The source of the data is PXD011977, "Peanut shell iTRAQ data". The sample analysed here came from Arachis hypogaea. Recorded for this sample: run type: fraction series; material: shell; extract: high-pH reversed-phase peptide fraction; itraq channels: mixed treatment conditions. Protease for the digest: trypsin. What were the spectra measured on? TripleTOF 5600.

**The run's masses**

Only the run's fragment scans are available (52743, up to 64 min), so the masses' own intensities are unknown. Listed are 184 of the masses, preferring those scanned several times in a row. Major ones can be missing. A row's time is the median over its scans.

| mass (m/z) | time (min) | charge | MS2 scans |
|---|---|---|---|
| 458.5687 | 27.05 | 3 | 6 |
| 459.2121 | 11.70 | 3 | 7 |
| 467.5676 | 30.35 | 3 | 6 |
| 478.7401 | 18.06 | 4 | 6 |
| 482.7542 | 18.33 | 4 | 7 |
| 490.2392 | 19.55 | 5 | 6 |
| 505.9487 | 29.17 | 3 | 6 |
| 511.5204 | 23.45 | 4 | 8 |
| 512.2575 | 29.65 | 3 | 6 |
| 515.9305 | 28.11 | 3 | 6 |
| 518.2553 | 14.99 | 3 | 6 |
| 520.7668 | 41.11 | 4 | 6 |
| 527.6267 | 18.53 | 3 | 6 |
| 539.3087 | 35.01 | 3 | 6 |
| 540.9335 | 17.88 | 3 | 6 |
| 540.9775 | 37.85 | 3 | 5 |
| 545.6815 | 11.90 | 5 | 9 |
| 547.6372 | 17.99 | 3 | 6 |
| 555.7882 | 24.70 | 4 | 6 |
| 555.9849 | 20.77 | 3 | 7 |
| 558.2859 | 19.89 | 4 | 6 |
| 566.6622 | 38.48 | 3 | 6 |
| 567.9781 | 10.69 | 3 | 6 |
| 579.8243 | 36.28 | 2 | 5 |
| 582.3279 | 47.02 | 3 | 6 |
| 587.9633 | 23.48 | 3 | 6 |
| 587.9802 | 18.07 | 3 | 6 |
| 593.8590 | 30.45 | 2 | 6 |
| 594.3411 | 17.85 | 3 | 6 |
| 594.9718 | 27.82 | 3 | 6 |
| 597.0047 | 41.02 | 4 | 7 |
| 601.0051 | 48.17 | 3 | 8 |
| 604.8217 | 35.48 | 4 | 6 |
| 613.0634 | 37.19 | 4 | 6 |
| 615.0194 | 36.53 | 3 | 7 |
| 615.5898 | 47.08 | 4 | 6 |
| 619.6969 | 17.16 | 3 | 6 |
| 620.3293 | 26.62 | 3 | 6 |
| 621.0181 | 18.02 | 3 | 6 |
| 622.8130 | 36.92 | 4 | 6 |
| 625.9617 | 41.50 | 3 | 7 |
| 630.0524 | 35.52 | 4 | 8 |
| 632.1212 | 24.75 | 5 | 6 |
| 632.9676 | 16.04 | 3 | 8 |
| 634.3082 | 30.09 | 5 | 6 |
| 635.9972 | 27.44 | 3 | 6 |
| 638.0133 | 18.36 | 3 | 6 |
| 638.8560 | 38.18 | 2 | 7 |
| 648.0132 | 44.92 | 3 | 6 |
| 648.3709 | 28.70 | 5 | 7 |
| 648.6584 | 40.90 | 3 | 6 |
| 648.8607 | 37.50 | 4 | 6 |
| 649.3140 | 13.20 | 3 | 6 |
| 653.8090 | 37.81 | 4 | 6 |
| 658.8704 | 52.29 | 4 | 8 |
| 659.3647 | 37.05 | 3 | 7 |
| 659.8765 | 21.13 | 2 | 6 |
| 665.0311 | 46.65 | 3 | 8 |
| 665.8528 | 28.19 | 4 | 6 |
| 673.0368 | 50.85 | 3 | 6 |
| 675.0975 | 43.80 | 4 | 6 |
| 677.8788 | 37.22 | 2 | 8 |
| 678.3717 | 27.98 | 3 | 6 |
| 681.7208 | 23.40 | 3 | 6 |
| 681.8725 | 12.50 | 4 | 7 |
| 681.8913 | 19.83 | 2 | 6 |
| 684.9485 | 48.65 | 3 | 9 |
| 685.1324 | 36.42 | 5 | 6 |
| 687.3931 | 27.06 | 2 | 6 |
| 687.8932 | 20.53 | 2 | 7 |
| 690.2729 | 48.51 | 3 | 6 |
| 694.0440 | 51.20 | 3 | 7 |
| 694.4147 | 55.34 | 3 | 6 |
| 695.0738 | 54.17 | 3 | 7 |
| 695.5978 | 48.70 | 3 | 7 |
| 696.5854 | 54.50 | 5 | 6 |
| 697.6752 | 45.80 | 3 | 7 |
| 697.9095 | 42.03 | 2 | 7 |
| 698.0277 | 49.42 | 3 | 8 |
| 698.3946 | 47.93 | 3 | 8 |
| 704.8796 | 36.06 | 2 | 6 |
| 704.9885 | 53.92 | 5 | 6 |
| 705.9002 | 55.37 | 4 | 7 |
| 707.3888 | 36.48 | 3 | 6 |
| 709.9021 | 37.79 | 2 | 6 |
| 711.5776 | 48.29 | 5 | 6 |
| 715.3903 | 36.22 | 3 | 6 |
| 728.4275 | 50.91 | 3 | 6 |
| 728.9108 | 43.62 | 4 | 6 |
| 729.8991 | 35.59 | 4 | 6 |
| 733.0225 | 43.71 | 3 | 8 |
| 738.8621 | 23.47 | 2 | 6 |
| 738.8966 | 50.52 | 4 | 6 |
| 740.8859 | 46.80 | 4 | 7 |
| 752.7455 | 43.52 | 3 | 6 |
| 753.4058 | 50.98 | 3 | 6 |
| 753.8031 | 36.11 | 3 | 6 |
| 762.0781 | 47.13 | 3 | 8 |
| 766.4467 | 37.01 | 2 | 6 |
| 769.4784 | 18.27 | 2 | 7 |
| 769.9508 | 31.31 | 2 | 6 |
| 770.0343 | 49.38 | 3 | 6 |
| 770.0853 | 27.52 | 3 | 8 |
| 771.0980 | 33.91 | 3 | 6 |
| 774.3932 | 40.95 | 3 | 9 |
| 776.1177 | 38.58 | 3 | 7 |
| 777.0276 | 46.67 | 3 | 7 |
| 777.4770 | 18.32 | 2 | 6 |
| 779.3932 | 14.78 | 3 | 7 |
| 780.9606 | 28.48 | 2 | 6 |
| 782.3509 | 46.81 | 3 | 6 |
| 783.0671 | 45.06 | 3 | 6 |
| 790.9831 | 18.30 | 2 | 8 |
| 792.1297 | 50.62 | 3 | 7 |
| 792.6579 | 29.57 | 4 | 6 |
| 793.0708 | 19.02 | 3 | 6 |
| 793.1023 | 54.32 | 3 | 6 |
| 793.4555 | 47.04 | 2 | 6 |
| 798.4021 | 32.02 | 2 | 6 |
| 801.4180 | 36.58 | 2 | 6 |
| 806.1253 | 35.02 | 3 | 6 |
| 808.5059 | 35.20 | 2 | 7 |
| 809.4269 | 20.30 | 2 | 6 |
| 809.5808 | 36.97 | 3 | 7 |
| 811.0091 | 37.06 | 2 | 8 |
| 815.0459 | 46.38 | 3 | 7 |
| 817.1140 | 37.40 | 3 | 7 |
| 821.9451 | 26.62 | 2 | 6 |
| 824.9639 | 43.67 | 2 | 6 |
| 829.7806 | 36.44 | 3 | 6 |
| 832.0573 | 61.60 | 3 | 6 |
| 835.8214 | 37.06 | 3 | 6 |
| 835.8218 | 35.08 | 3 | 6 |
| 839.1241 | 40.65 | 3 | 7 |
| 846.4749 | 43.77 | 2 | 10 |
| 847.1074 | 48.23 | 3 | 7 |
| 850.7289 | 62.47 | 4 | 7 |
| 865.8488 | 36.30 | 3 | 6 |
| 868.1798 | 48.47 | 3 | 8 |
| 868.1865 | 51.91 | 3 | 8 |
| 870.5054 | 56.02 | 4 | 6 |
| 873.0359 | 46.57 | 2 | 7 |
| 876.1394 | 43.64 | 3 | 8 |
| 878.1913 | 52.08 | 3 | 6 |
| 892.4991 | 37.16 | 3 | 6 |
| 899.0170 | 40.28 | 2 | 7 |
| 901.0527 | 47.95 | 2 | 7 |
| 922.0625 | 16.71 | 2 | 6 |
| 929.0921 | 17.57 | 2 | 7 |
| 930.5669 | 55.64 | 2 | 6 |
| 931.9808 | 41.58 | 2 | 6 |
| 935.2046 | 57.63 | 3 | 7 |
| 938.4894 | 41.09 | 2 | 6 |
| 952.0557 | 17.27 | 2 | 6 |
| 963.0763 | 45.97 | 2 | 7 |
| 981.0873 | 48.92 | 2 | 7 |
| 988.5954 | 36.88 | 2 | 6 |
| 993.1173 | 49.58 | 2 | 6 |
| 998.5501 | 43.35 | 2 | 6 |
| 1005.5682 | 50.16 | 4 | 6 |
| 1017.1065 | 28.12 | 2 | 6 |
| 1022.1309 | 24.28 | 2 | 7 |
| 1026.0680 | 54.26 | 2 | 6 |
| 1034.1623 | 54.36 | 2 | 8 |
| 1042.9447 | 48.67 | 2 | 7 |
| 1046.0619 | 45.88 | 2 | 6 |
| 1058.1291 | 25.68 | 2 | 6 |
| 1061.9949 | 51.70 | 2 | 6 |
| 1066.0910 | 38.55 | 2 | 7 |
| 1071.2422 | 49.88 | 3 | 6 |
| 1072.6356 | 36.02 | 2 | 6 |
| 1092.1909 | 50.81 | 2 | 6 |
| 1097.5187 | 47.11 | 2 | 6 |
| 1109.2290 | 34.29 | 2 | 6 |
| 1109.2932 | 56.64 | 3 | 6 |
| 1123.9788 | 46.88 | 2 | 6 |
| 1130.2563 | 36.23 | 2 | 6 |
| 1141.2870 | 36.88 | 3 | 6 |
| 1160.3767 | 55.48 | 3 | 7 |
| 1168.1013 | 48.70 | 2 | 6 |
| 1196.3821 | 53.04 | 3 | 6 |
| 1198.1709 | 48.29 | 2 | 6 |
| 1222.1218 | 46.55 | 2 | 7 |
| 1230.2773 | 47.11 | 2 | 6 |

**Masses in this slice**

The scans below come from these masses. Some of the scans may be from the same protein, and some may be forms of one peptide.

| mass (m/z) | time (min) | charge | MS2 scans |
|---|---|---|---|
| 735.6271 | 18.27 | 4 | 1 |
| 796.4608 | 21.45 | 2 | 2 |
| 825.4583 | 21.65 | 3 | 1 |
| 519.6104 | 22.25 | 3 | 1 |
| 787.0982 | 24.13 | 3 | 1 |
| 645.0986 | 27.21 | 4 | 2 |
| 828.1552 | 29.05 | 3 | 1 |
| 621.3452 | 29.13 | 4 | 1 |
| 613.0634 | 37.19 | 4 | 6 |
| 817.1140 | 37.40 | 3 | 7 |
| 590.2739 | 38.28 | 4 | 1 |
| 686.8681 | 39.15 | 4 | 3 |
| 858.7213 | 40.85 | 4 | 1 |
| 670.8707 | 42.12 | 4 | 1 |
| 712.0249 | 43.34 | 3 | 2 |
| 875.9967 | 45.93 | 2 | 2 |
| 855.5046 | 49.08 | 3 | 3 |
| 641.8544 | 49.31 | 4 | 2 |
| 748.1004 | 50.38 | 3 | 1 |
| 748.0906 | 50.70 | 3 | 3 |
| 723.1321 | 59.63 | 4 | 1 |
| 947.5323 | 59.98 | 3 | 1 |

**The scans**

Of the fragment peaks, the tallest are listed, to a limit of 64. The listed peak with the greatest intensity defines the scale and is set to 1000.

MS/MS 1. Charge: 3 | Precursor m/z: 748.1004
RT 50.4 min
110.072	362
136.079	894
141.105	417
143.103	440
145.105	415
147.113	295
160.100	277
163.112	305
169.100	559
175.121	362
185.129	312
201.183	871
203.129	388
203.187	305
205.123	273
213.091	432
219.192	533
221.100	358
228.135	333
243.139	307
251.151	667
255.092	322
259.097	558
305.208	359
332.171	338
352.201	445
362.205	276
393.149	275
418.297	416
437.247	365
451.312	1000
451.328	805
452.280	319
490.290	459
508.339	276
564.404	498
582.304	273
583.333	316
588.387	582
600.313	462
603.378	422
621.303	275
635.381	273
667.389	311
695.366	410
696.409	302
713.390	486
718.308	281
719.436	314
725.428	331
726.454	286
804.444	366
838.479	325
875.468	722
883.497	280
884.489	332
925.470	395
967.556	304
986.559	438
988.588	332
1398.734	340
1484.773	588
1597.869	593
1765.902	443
Marked peaks:
* 136.08 = imm. Y
* 418.30 = b1
* 451.31 = y1
* 508.34 = y2
* 804.44 = b5
* 875.47 = b6
Peptide matches: {"[iTRAQ8plex]-IVDGDALAAISYLQGK[iTRAQ8plex]": 0.65}
From: SWIM-type domain-containing protein (Ahy_A03g015609, A0A445E0Q7), if the peptide is right

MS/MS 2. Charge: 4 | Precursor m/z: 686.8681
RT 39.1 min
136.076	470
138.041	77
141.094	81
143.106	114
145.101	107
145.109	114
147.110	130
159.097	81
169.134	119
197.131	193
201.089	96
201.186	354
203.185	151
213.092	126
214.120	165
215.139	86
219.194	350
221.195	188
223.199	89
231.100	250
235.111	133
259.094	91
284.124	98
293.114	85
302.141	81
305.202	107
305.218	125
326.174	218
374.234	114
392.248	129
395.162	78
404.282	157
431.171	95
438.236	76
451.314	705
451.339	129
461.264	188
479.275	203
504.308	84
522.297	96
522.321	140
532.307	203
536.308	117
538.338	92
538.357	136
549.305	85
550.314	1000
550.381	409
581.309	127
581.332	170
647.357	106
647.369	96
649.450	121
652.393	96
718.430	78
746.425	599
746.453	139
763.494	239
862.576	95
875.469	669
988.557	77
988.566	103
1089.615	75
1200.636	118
Marked peaks:
* 136.08 = imm. Y
* 214.12 = int(VN)
* 215.14 = int(LT)
* 293.11 = int(EY)
* 392.25 = b1
* 451.31 = y1
* 461.26 = b2-18
* 479.28 = b2
* 522.32 = a3
* 532.31 = b3-18
* 550.31 = b3
* 550.38 = y2
* 647.37 = b4
* 649.45 = y3
* 746.43 = b5
* 763.49 = y4
* 862.58 = y5
* 875.47 = b6
* 988.57 = b7
* 1089.62 = b8
* 1200.64 = b9-18
Peptide matches: {"[iTRAQ8plex]-SSAPVELTEAETEYAVNVVK[iTRAQ8plex]": 0.99}
From: Coatomer subunit gamma (Ahy_A03g016545, A0A445E3K4)

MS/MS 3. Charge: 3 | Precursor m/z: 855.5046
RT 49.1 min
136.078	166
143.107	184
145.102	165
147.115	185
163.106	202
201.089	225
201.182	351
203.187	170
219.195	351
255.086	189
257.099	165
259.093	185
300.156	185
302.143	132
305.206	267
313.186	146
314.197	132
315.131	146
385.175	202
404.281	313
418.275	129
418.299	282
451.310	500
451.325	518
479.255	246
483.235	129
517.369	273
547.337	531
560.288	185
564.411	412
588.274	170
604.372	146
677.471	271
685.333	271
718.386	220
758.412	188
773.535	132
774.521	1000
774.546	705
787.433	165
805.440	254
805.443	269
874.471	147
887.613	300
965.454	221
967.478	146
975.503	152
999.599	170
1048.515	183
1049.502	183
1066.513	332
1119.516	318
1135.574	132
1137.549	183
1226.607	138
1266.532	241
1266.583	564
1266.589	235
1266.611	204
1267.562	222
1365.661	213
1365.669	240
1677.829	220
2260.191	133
Marked peaks:
* 300.16 = int(AEV)
* 313.19 = int(LQA)
* 418.30 = b1
* 451.33 = y1
* 547.34 = b2
* 564.41 = y2
* 604.37 = b3
* 774.55 = y4
* 787.43 = b6-18
* 805.44 = b6
* 887.61 = y5
* 965.45 = b7
* 1048.52 = b8-18
* 1066.51 = b8
* 1137.55 = b9
* 1266.59 = b10
* 1365.66 = b11
* 1677.83 = b14
Peptide matches: {"[iTRAQ8plex]-LEGGGSC[Carbamidomethyl]TAEVLQALPLLK[iTRAQ8plex]": 0.99}
From: Pectin methylesterase (Ahy_B10g100822, A0A444WXS9)

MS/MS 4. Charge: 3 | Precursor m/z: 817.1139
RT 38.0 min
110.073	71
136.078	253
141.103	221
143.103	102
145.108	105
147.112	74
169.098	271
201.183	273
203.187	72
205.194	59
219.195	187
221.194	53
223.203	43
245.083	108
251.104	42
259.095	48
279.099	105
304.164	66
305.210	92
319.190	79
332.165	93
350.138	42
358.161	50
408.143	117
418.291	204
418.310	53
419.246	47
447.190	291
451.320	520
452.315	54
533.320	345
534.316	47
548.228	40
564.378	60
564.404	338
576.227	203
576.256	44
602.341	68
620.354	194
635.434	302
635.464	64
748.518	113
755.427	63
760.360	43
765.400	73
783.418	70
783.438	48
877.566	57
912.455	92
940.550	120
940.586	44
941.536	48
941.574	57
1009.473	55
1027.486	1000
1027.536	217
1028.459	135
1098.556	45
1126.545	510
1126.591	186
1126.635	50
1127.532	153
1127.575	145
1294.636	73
Marked peaks:
* 136.08 = imm. Y
* 305.21 = cleaved tag
* 358.16 = int(DEL)
* 418.29 = b1
* 451.32 = y1
* 533.32 = b2
* 564.40 = y2
* 576.23 = int(PAYDE)
* 602.34 = b3-18
* 620.35 = b3
* 635.43 = y3
* 748.52 = y4
* 765.40 = b4-18
* 783.42 = b4
* 877.57 = y5
* 912.46 = b5
* 1009.47 = b6-18
* 1027.49 = b6
* 1098.56 = a7
* 1126.55 = b7
* 1294.64 = b9
Peptide matches: {"[iTRAQ8plex]-IDSYEDVPAYDELALK[iTRAQ8plex]": 0.99}
From: Cysteine proteinase (Ahy_B06g085984, A0A444YW80)

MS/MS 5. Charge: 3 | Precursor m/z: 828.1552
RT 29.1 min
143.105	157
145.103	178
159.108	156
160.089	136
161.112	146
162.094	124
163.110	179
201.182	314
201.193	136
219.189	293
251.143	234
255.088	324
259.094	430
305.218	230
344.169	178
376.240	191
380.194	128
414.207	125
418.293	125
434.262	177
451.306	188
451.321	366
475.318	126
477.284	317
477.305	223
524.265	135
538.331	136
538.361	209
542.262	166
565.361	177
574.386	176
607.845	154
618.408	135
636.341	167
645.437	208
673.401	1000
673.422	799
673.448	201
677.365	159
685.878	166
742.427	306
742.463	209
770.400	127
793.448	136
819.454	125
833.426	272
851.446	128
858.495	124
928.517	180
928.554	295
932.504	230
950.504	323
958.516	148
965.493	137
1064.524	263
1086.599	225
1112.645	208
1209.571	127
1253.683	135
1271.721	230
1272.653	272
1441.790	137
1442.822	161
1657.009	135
Marked peaks:
* 451.32 = y1
* 477.31 = b2
* 673.42 = b4
* 742.43 = y4
* 928.55 = y6
* 1086.60 = b8
* 1112.65 = y8
* 1253.68 = b10-18
* 1441.79 = b12
Peptide matches: {"[iTRAQ8plex]-ATPVPSTQQGVALVSGFSK[iTRAQ8plex]": 0.90}
From: Plant/T31B5-30 protein (Ahy_B03g066636, A0A445A4K6)

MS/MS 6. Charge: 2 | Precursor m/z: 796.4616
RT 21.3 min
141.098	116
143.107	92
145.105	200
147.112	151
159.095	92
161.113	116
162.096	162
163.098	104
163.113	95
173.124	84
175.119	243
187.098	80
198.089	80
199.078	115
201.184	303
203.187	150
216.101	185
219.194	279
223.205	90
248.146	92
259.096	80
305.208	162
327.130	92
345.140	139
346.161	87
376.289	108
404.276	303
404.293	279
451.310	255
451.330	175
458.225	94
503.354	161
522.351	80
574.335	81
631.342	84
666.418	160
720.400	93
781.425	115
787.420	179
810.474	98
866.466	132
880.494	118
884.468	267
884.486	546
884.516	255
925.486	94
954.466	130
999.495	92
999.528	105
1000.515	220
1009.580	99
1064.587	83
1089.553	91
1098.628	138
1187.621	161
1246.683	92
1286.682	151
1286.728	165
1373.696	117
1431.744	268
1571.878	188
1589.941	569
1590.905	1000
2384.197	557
Marked peaks:
* 305.21 = cleaved tag
* 376.29 = a1
* 404.28 = b1
* 451.31 = y1
* 503.35 = b2
* 666.42 = b3
* 781.43 = b4
* 787.42 = parent-17(2+)
* 810.47 = y4
* 880.49 = b5
* 925.49 = y5
* 1187.62 = y7
Peptide matches: {"[iTRAQ8plex]-VVYDVEMK[iTRAQ8plex] with an M+1 precursor": 0.70}
From: peptidylprolyl isomerase (Ahy_A06g030833, A0A445CXL3), if the peptide is right

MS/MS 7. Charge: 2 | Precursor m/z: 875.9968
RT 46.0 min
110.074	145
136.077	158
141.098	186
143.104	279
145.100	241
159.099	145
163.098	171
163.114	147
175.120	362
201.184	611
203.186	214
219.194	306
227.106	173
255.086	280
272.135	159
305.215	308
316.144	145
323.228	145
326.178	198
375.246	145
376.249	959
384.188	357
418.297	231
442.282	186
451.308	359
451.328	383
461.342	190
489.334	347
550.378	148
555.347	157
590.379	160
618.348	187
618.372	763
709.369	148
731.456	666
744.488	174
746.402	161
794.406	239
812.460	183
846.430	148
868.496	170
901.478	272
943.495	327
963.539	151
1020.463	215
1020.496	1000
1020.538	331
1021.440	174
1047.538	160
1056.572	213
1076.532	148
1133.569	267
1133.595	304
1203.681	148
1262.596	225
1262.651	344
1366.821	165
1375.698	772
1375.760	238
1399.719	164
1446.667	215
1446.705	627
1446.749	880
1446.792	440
Marked peaks:
* 175.12 = y1
* 272.14 = y2-17
* 376.25 = b1
* 461.34 = a2
* 489.33 = b2
* 590.38 = a3
* 618.37 = b3
* 731.46 = b4
* 794.41 = y7
* 1020.50 = y9
* 1133.57 = y10
* 1203.68 = b8
* 1262.60 = y11
* 1375.70 = y12
Peptide matches: {"[iTRAQ8plex]-ALELPEVFMGANR": 0.99}
From: Plant/T31B5-30 protein (Ahy_B03g066636, A0A445A4K6)

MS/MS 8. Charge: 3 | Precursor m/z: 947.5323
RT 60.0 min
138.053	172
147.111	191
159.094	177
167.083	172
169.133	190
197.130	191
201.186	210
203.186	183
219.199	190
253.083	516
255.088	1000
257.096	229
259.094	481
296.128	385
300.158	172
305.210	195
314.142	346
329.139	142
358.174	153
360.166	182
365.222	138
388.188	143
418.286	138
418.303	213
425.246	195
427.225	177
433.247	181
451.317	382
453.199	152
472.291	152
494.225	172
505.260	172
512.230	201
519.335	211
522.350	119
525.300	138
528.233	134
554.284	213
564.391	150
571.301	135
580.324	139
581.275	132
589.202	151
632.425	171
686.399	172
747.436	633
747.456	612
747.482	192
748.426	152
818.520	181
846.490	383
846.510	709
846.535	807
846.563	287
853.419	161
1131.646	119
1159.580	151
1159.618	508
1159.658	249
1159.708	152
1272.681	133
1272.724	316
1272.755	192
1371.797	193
Marked peaks: none
Peptide matches: none found

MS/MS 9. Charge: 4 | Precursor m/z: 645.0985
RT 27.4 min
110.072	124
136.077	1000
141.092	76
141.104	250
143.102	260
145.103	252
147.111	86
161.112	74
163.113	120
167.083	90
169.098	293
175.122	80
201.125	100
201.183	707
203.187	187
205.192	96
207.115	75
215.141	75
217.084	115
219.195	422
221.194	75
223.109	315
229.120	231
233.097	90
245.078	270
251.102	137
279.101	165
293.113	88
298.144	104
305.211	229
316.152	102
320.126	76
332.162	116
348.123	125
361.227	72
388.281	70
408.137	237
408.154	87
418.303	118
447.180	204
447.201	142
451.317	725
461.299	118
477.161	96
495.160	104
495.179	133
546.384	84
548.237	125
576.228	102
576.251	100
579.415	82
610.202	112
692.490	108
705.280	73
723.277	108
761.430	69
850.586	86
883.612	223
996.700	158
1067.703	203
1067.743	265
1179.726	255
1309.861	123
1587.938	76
Marked peaks:
* 136.08 = imm. Y
* 201.13 = a2
* 229.12 = b2
* 298.14 = b3-18
* 305.21 = cleaved tag
* 316.15 = b3
* 332.16 = int(PAY)
* 408.14 = int(YED)
* 451.32 = y1
* 576.23 = int(PAYDE)
* 705.28 = b6-18
* 723.28 = b6
* 883.61 = y2
* 996.70 = y3
* 1067.74 = y4
* 1309.86 = y6
* 1587.94 = y8
Peptide matches: {"IDSYEDVPAYDELALK[iTRAQ8plex]K[iTRAQ8plex]": 0.99}
From: Cysteine proteinase (Ahy_B06g085984, A0A444YW80)

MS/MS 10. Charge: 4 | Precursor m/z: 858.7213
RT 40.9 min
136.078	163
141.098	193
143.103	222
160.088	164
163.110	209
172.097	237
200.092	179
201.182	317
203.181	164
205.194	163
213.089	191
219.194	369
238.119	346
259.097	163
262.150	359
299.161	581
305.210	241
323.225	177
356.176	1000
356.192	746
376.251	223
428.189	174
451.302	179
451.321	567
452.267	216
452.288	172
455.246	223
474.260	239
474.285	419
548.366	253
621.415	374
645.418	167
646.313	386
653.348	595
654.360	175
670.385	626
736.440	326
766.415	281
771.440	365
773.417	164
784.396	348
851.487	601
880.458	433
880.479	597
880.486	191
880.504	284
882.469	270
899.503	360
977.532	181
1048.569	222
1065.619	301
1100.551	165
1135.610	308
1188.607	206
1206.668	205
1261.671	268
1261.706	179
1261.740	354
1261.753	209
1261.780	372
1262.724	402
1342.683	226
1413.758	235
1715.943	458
Marked peaks:
* 305.21 = cleaved tag
* 452.29 = b1
* 474.26 = y4
* 653.35 = b3
* 670.39 = y6
* 771.44 = y7
* 880.49 = b5
* 882.47 = y8-17
* 899.50 = y8
* 977.53 = b6
* 1048.57 = b7
* 1135.61 = b8
* 1342.68 = y13
* 1413.76 = y14
Peptide matches: {"[iTRAQ8plex]-FSNLNPASAITVEPSSVASADGLQTPVPTTR": 0.90}
From: Protein ENHANCED DISEASE RESISTANCE 2 C-terminal domain-containing protein (Ahy_A08g039043, A0A445BV30)

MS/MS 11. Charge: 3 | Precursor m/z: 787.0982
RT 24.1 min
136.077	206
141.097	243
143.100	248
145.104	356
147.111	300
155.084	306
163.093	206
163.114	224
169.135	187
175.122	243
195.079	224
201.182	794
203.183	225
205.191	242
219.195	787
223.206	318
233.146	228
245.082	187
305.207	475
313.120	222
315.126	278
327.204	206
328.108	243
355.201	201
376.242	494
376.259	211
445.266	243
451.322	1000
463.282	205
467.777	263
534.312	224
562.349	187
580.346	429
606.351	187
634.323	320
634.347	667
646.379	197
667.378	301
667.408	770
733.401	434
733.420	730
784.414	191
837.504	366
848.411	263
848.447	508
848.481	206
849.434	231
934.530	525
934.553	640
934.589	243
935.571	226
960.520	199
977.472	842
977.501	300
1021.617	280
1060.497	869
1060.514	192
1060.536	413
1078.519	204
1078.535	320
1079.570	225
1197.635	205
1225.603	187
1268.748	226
Marked peaks:
* 355.20 = int(LSPG)
* 376.24 = b1
* 445.27 = b2-18
* 451.32 = y1
* 463.28 = b2
* 467.78 = y6(2+)
* 562.35 = y2-18
* 606.35 = a4
* 634.35 = b4
* 733.42 = b5
* 837.50 = y5
* 848.45 = b6
* 934.55 = y6
* 977.47 = b7
* 1060.51 = b8-18
* 1078.54 = b8
* 1225.60 = b9
Peptide matches: {"[iTRAQ8plex]-ASGNVDETFLSPGISEK[iTRAQ8plex]": 0.99}
From: AAA+ ATPase domain-containing protein (Ahy_B06g085269, A0A444YU04)

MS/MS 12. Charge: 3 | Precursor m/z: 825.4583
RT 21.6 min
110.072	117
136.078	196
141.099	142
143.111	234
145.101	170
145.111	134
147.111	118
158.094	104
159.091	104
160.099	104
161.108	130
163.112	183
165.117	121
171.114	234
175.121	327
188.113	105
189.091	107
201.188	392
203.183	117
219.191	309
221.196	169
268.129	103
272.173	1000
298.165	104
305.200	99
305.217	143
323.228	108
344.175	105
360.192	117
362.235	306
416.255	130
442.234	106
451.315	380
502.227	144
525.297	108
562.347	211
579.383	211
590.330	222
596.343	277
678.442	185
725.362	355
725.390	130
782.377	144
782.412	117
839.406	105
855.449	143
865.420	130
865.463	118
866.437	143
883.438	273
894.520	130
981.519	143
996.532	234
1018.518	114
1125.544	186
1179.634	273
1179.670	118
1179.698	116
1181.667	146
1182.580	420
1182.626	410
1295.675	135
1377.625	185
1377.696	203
Marked peaks:
* 136.08 = imm. Y
* 362.24 = b1
* 451.32 = y1
* 525.30 = b2
* 562.35 = y2-17
* 579.38 = y2
* 590.33 = y8(2+)
* 596.34 = b3
* 678.44 = y3
* 725.39 = b4
* 782.41 = b5
* 855.45 = a6
* 865.42 = b6-18
* 883.44 = b6
* 894.52 = y5
* 996.53 = b7
* 1179.67 = y8
* 1182.58 = b9
* 1295.68 = b10
Peptide matches: {"[iTRAQ8plex]-GYAEGTIEGIPTSTDVQK[iTRAQ8plex]": 0.99}
From: Amino acid transporter transmembrane domain-containing protein (Ahy_B01g051971, A0A445ANC2)

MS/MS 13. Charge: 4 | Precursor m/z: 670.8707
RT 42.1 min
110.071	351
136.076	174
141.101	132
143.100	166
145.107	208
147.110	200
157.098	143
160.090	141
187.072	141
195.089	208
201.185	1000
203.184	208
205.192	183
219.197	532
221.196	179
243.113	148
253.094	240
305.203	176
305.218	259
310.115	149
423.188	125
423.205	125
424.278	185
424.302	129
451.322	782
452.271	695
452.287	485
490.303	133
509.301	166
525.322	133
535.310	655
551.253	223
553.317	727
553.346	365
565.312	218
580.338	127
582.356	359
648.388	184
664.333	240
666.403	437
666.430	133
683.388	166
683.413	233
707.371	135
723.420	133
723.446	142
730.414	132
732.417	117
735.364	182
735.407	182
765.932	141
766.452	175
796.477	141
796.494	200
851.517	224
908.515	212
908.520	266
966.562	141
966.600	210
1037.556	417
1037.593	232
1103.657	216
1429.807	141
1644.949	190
Marked peaks:
* 110.07 = imm. H
* 310.12 = int(DHG)
* 424.28 = a1
* 451.32 = y1
* 452.29 = b1
* 535.31 = b2-18
* 582.36 = y2
* 666.40 = b3
* 683.41 = y3
* 723.45 = b4
* 730.41 = y11(2+)
* 765.93 = y12(2+)
* 796.49 = y4
* 908.52 = b6
* 966.60 = y6
* 1037.56 = b7
* 1103.66 = y7
Peptide matches: {"[iTRAQ8plex]-FTLGQGELAAGLDHGIITMK[iTRAQ8plex]": 0.99}
From: peptidylprolyl isomerase (Ahy_A06g030833, A0A445CXL3)

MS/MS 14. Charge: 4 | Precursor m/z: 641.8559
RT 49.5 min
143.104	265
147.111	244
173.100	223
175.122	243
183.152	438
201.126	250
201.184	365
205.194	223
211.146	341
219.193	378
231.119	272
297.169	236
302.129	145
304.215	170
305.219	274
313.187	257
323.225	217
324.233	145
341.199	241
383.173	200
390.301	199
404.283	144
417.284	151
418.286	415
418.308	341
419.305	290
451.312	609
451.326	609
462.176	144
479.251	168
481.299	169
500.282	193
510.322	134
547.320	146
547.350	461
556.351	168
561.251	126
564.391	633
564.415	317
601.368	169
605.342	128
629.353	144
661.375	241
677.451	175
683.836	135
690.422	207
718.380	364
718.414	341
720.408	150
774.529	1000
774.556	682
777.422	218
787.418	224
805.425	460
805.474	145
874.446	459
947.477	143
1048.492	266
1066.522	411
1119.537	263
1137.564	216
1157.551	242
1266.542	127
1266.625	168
The same neutral mass as scan 3, in a different charge state and at about the same time. Shared peaks include scan 3's b2, b6, b8, b9 and y4.
Marked peaks:
* 313.19 = int(LQA)
* 390.30 = a1
* 451.31 = y1
* 547.35 = b2
* 661.38 = b4
* 718.41 = b5
* 774.53 = y4
* 787.42 = b6-18
* 805.43 = b6
* 1048.49 = b8-18
* 1066.52 = b8
* 1119.54 = b9-18
* 1137.56 = b9
Peptide matches: {"[iTRAQ8plex]-LEGGGSC[Carbamidomethyl]TAEVLQALPLLK[iTRAQ8plex]": 0.90}
From: Pectin methylesterase (Ahy_B10g100822, A0A444WXS9)

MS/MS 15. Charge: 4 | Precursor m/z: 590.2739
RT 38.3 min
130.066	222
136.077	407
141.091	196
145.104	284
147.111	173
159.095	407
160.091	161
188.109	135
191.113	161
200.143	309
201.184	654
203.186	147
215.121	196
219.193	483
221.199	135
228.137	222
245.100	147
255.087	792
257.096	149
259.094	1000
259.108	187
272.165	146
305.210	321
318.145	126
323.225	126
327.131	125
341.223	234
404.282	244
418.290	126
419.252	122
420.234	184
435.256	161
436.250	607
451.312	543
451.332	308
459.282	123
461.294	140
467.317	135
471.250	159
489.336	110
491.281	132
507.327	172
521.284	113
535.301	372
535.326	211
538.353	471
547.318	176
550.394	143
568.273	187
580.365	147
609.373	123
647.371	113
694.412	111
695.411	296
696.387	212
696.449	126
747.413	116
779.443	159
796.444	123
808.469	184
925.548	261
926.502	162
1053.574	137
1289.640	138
Marked peaks: none
Peptide matches: no reliable match

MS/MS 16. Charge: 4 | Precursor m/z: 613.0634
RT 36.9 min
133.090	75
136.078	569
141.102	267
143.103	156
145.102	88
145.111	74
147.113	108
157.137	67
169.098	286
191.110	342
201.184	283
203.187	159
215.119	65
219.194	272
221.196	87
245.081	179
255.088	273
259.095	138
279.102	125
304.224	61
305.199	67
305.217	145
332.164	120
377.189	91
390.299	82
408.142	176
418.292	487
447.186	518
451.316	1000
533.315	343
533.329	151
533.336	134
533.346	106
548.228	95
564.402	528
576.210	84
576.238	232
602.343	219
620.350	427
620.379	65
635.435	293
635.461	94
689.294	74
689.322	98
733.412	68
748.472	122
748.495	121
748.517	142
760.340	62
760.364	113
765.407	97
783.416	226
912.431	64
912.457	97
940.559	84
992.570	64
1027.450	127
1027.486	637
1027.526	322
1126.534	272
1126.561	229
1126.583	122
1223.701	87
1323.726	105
The same neutral mass as scan 4, at another charge. The peaks in common include scan 4's b4, b5, b6, b7, y1, y2, y3 and y4.
Marked peaks:
* 136.08 = imm. Y
* 141.10 = int(PA-28)
* 169.10 = int(PA)
* 390.30 = a1
* 408.14 = int(YED)
* 418.29 = b1
* 447.19 = int(PAYD)
* 451.32 = y1
* 533.33 = b2
* 564.40 = y2
* 602.34 = b3-18
* 620.35 = b3
* 635.44 = y3
* 748.52 = y4
* 765.41 = b4-18
* 783.42 = b4
* 912.46 = b5
* 1027.49 = b6
* 1126.56 = b7
* 1323.73 = y9
Peptide matches: {"[iTRAQ8plex]-IDSYEDVPAYDELALK[iTRAQ8plex]": 0.99}
From: Cysteine proteinase (Ahy_B06g085984, A0A444YW80)

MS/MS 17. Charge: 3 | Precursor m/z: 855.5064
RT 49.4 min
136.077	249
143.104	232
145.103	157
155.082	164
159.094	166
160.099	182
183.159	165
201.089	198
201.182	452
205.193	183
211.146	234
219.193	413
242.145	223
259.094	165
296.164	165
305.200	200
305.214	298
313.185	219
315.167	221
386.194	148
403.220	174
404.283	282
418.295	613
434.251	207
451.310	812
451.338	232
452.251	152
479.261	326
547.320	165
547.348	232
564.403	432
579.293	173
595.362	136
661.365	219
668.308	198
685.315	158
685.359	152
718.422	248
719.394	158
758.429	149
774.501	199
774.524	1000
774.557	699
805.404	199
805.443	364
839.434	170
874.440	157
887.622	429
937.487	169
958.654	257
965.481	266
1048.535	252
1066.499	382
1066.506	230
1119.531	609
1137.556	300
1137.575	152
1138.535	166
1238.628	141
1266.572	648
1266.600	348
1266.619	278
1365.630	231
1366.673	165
Same precursor as scan 3 and at about the same time. The peaks in common include scan 3's b1, b2, b6, b8, b9, b10, y2 and y5.
Marked peaks:
* 305.21 = cleaved tag
* 313.19 = int(LQA)
* 418.30 = b1
* 451.31 = y1
* 547.35 = b2
* 564.40 = y2
* 774.52 = y4
* 805.44 = b6
* 887.62 = y5
* 958.65 = y6
* 965.48 = b7
* 1066.51 = b8
* 1119.53 = b9-18
* 1137.56 = b9
* 1266.60 = b10
Peptide matches: {"[iTRAQ8plex]-LEGGGSC[Carbamidomethyl]TAEVLQALPLLK[iTRAQ8plex]": 0.99}
From: Pectin methylesterase (Ahy_B10g100822, A0A444WXS9)

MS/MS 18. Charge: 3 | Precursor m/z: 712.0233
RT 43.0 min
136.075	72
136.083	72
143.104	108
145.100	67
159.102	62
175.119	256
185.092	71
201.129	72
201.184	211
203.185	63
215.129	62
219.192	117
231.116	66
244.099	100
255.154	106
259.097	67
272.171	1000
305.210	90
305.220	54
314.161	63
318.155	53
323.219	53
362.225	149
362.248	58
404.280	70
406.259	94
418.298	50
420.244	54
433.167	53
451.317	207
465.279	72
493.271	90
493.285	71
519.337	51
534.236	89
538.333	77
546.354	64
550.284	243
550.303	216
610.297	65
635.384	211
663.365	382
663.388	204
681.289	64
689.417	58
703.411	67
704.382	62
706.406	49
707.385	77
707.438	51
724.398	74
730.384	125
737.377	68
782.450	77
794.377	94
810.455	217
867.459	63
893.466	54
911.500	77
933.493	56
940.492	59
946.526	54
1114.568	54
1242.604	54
Marked peaks:
* 175.12 = y1
* 272.17 = y2
* 465.28 = a2
* 493.27 = b2
* 534.24 = y4
* 550.30 = b3
* 635.38 = a4
* 663.39 = b4
* 681.29 = y5
* 794.38 = y6
* 810.46 = b5
* 893.47 = y7
* 911.50 = b6
Peptide matches: {"[iTRAQ8plex]-GMGLFTSDQVLFM[Oxidation]DPR": 0.99}
From: Peroxidase (Ahy_B05g079661, A0A444ZAI4)

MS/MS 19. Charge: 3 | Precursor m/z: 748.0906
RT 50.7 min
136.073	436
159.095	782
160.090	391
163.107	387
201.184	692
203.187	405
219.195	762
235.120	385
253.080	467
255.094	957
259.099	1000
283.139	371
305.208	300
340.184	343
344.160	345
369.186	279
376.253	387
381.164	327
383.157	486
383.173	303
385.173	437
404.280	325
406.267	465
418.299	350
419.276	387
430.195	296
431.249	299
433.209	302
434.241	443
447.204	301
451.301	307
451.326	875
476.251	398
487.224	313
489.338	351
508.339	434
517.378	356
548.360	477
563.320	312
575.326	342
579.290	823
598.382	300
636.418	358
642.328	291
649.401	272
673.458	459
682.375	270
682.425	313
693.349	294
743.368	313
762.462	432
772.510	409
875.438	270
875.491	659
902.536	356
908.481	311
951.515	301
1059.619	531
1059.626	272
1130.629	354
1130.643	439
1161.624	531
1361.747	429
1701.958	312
Marked peaks:
* 418.30 = b1
* 451.33 = y1
* 508.34 = y2
* 517.38 = b2
* 875.49 = b6
* 1059.62 = b8
* 1130.63 = b9
Peptide matches: {"[iTRAQ8plex]-IVDGDALAAISYLQGK[iTRAQ8plex]": 0.90}
From: SWIM-type domain-containing protein (Ahy_A03g015609, A0A445E0Q7)

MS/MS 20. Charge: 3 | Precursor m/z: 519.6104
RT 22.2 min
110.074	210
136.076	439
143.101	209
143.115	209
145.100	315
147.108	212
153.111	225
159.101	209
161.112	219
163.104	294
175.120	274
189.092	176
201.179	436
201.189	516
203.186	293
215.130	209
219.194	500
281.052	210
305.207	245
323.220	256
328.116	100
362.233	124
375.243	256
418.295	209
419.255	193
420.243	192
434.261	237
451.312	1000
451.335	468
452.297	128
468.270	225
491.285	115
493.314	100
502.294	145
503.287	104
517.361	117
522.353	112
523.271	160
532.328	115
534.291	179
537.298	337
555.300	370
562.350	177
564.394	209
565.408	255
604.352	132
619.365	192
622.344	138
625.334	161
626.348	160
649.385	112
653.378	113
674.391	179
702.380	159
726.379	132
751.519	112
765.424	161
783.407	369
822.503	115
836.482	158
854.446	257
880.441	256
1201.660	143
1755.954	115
Marked peaks:
* 136.08 = imm. Y
* 175.12 = y1
* 468.27 = b1
* 537.30 = b2-18
* 555.30 = b2
* 625.33 = y5
* 674.39 = a3
* 702.38 = b3
* 726.38 = y6
* 783.41 = y7
* 854.45 = y8
Peptide matches: {"[iTRAQ8plex]-YSFAGTSYSLR with an M+1 precursor": 0.99}
From: DCD domain-containing protein (Ahy_B10g106297, A0A444XAE0)

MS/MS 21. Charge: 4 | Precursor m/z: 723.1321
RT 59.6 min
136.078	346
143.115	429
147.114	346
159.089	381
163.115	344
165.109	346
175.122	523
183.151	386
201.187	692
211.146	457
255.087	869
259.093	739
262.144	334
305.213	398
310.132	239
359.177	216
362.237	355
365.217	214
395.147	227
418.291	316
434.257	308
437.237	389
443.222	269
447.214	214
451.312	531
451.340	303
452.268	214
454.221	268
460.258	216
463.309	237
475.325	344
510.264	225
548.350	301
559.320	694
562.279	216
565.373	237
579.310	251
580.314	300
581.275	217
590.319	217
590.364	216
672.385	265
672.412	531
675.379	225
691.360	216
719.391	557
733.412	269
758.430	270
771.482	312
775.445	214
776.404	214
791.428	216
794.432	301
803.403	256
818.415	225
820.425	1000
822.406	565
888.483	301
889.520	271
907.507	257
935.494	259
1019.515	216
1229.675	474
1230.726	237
Marked peaks:
* 175.12 = y1
* 362.24 = b1
* 443.22 = y4-17
* 460.26 = y4
* 475.33 = b2
* 559.32 = y5
* 579.31 = y10(2+)
* 672.41 = y6
* 719.39 = b4
* 771.48 = y7
* 820.43 = b5
Peptide matches: {"[iTRAQ8plex]-GIDETPPLEFITDEEQVIVGLDR": 0.90}
From: peptidylprolyl isomerase (Ahy_A06g030833, A0A445CXL3)

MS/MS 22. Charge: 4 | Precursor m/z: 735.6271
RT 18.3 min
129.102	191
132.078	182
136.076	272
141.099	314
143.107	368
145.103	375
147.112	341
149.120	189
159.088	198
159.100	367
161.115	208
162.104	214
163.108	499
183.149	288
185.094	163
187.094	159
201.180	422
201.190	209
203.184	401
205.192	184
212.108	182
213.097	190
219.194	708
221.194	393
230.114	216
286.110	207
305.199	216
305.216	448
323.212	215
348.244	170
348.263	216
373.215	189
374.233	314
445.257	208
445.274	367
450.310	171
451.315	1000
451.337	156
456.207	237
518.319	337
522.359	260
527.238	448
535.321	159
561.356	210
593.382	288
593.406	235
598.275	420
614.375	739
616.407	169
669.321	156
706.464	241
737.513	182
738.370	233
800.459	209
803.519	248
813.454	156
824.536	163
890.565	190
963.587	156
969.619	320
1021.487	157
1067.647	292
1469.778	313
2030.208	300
Marked peaks:
* 136.08 = imm. Y
* 159.09 = imm. W
* 451.32 = y1
* 518.32 = b4(2+)
* 614.38 = y2
* 737.51 = b1
* 800.46 = y3
* 824.54 = b2
Peptide matches: {"[iTRAQ8plex]-K[iTRAQ8plex]SPNLC[Carbamidomethyl]DSDNADDVWYK[iTRAQ8plex]": 0.90}
From: Methyltransferase (Ahy_A01g003122, A0A445ESM8)

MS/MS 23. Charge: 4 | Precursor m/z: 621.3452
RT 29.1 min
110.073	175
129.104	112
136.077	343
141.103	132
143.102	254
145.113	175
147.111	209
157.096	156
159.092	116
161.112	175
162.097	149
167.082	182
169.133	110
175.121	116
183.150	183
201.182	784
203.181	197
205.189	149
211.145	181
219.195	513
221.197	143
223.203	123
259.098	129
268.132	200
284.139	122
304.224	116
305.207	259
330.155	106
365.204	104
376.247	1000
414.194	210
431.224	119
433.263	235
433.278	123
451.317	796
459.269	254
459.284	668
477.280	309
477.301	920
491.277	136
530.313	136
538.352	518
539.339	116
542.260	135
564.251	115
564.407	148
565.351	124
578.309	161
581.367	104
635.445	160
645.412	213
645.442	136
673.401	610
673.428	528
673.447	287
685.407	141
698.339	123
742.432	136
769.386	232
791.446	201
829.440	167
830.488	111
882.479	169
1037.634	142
Same neutral mass as scan 5, in a different charge state and at about the same time. Shared peaks include that scan's b2, b4, y1 and y4.
Marked peaks:
* 376.25 = b1
* 451.32 = y1
* 459.28 = b2-18
* 477.30 = b2
* 538.35 = y2
* 542.26 = int(PSTQQ)
* 673.43 = b4
* 685.41 = y3
* 742.43 = y4
Peptide matches: {"[iTRAQ8plex]-ATPVPSTQQGVALVSGFSK[iTRAQ8plex]": 0.90}
From: Plant/T31B5-30 protein (Ahy_B03g066636, A0A445A4K6)

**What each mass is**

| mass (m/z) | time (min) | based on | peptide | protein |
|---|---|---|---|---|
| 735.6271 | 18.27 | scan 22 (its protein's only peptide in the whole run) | [iTRAQ8plex]-K[iTRAQ8plex]SPNLC[Carbamidomethyl]DSDNADDVWYK[iTRAQ8plex] | Methyltransferase (A0A445ESM8) (rests on one peptide) |
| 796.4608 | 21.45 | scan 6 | [iTRAQ8plex]-VVYDVEMK[iTRAQ8plex] with an M+1 precursor (uncertain) | peptidylprolyl isomerase (A0A445CXL3), if the peptide is right |
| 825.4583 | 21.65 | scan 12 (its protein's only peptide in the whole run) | [iTRAQ8plex]-GYAEGTIEGIPTSTDVQK[iTRAQ8plex] | Amino acid transporter transmembrane domain-containing protein (A0A445ANC2) (rests on one peptide) |
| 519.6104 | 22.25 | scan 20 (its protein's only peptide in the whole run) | [iTRAQ8plex]-YSFAGTSYSLR with an M+1 precursor | DCD domain-containing protein (A0A444XAE0) (rests on one peptide) |
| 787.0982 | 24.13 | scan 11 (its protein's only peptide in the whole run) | [iTRAQ8plex]-ASGNVDETFLSPGISEK[iTRAQ8plex] | AAA+ ATPase domain-containing protein (A0A444YU04) (rests on one peptide) |
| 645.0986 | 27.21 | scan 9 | IDSYEDVPAYDELALK[iTRAQ8plex]K[iTRAQ8plex] | Cysteine proteinase (A0A444YW80) |
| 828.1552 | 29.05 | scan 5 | [iTRAQ8plex]-ATPVPSTQQGVALVSGFSK[iTRAQ8plex] | Plant/T31B5-30 protein (A0A445A4K6) |
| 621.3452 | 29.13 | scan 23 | [iTRAQ8plex]-ATPVPSTQQGVALVSGFSK[iTRAQ8plex] | Plant/T31B5-30 protein (A0A445A4K6) |
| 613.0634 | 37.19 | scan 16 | [iTRAQ8plex]-IDSYEDVPAYDELALK[iTRAQ8plex] | Cysteine proteinase (A0A444YW80) |
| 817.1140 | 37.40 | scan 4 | [iTRAQ8plex]-IDSYEDVPAYDELALK[iTRAQ8plex] | Cysteine proteinase (A0A444YW80) |
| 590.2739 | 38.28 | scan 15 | unknown | - |
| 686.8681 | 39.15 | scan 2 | [iTRAQ8plex]-SSAPVELTEAETEYAVNVVK[iTRAQ8plex] | Coatomer subunit gamma (A0A445E3K4) |
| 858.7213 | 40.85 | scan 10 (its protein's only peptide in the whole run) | [iTRAQ8plex]-FSNLNPASAITVEPSSVASADGLQTPVPTTR | Protein ENHANCED DISEASE RESISTANCE 2 C-terminal domain-containing protein (A0A445BV30) (rests on one peptide) |
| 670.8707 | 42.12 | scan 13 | [iTRAQ8plex]-FTLGQGELAAGLDHGIITMK[iTRAQ8plex] | peptidylprolyl isomerase (A0A445CXL3) |
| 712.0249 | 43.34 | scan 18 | [iTRAQ8plex]-GMGLFTSDQVLFM[Oxidation]DPR | Peroxidase (A0A444ZAI4) |
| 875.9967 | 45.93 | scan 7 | [iTRAQ8plex]-ALELPEVFMGANR | Plant/T31B5-30 protein (A0A445A4K6) |
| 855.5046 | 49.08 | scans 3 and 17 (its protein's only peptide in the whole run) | [iTRAQ8plex]-LEGGGSC[Carbamidomethyl]TAEVLQALPLLK[iTRAQ8plex] | Pectin methylesterase (A0A444WXS9) (rests on one peptide) |
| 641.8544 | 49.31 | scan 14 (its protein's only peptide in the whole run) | [iTRAQ8plex]-LEGGGSC[Carbamidomethyl]TAEVLQALPLLK[iTRAQ8plex] | Pectin methylesterase (A0A444WXS9) (rests on one peptide) |
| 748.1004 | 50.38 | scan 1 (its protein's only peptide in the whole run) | [iTRAQ8plex]-IVDGDALAAISYLQGK[iTRAQ8plex] (uncertain) | SWIM-type domain-containing protein (A0A445E0Q7), if the peptide is right (rests on one peptide) |
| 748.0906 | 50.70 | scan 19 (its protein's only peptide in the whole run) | [iTRAQ8plex]-IVDGDALAAISYLQGK[iTRAQ8plex] | SWIM-type domain-containing protein (A0A445E0Q7) (rests on one peptide) |
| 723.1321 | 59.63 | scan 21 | [iTRAQ8plex]-GIDETPPLEFITDEEQVIVGLDR | peptidylprolyl isomerase (A0A445CXL3) |
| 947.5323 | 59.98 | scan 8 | unknown | - |

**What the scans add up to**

- Scans 4, 9 and 16: 2 peptides of Cysteine proteinase (Ahy_B06g085984, A0A444YW80). These scans cover residues 247-263 of its 465 residues.
- Scans 5, 7 and 23: 2 peptides of Plant/T31B5-30 protein (Ahy_B03g066636, A0A445A4K6). These scans cover residues 332-344 and 576-594 of its 629 residues.
- Scans 13 and 21: 2 peptides of peptidylprolyl isomerase (Ahy_A06g030833, A0A445CXL3). These scans cover residues 89-108 and 307-329 of its 591 residues. Scan 6 may belong here too.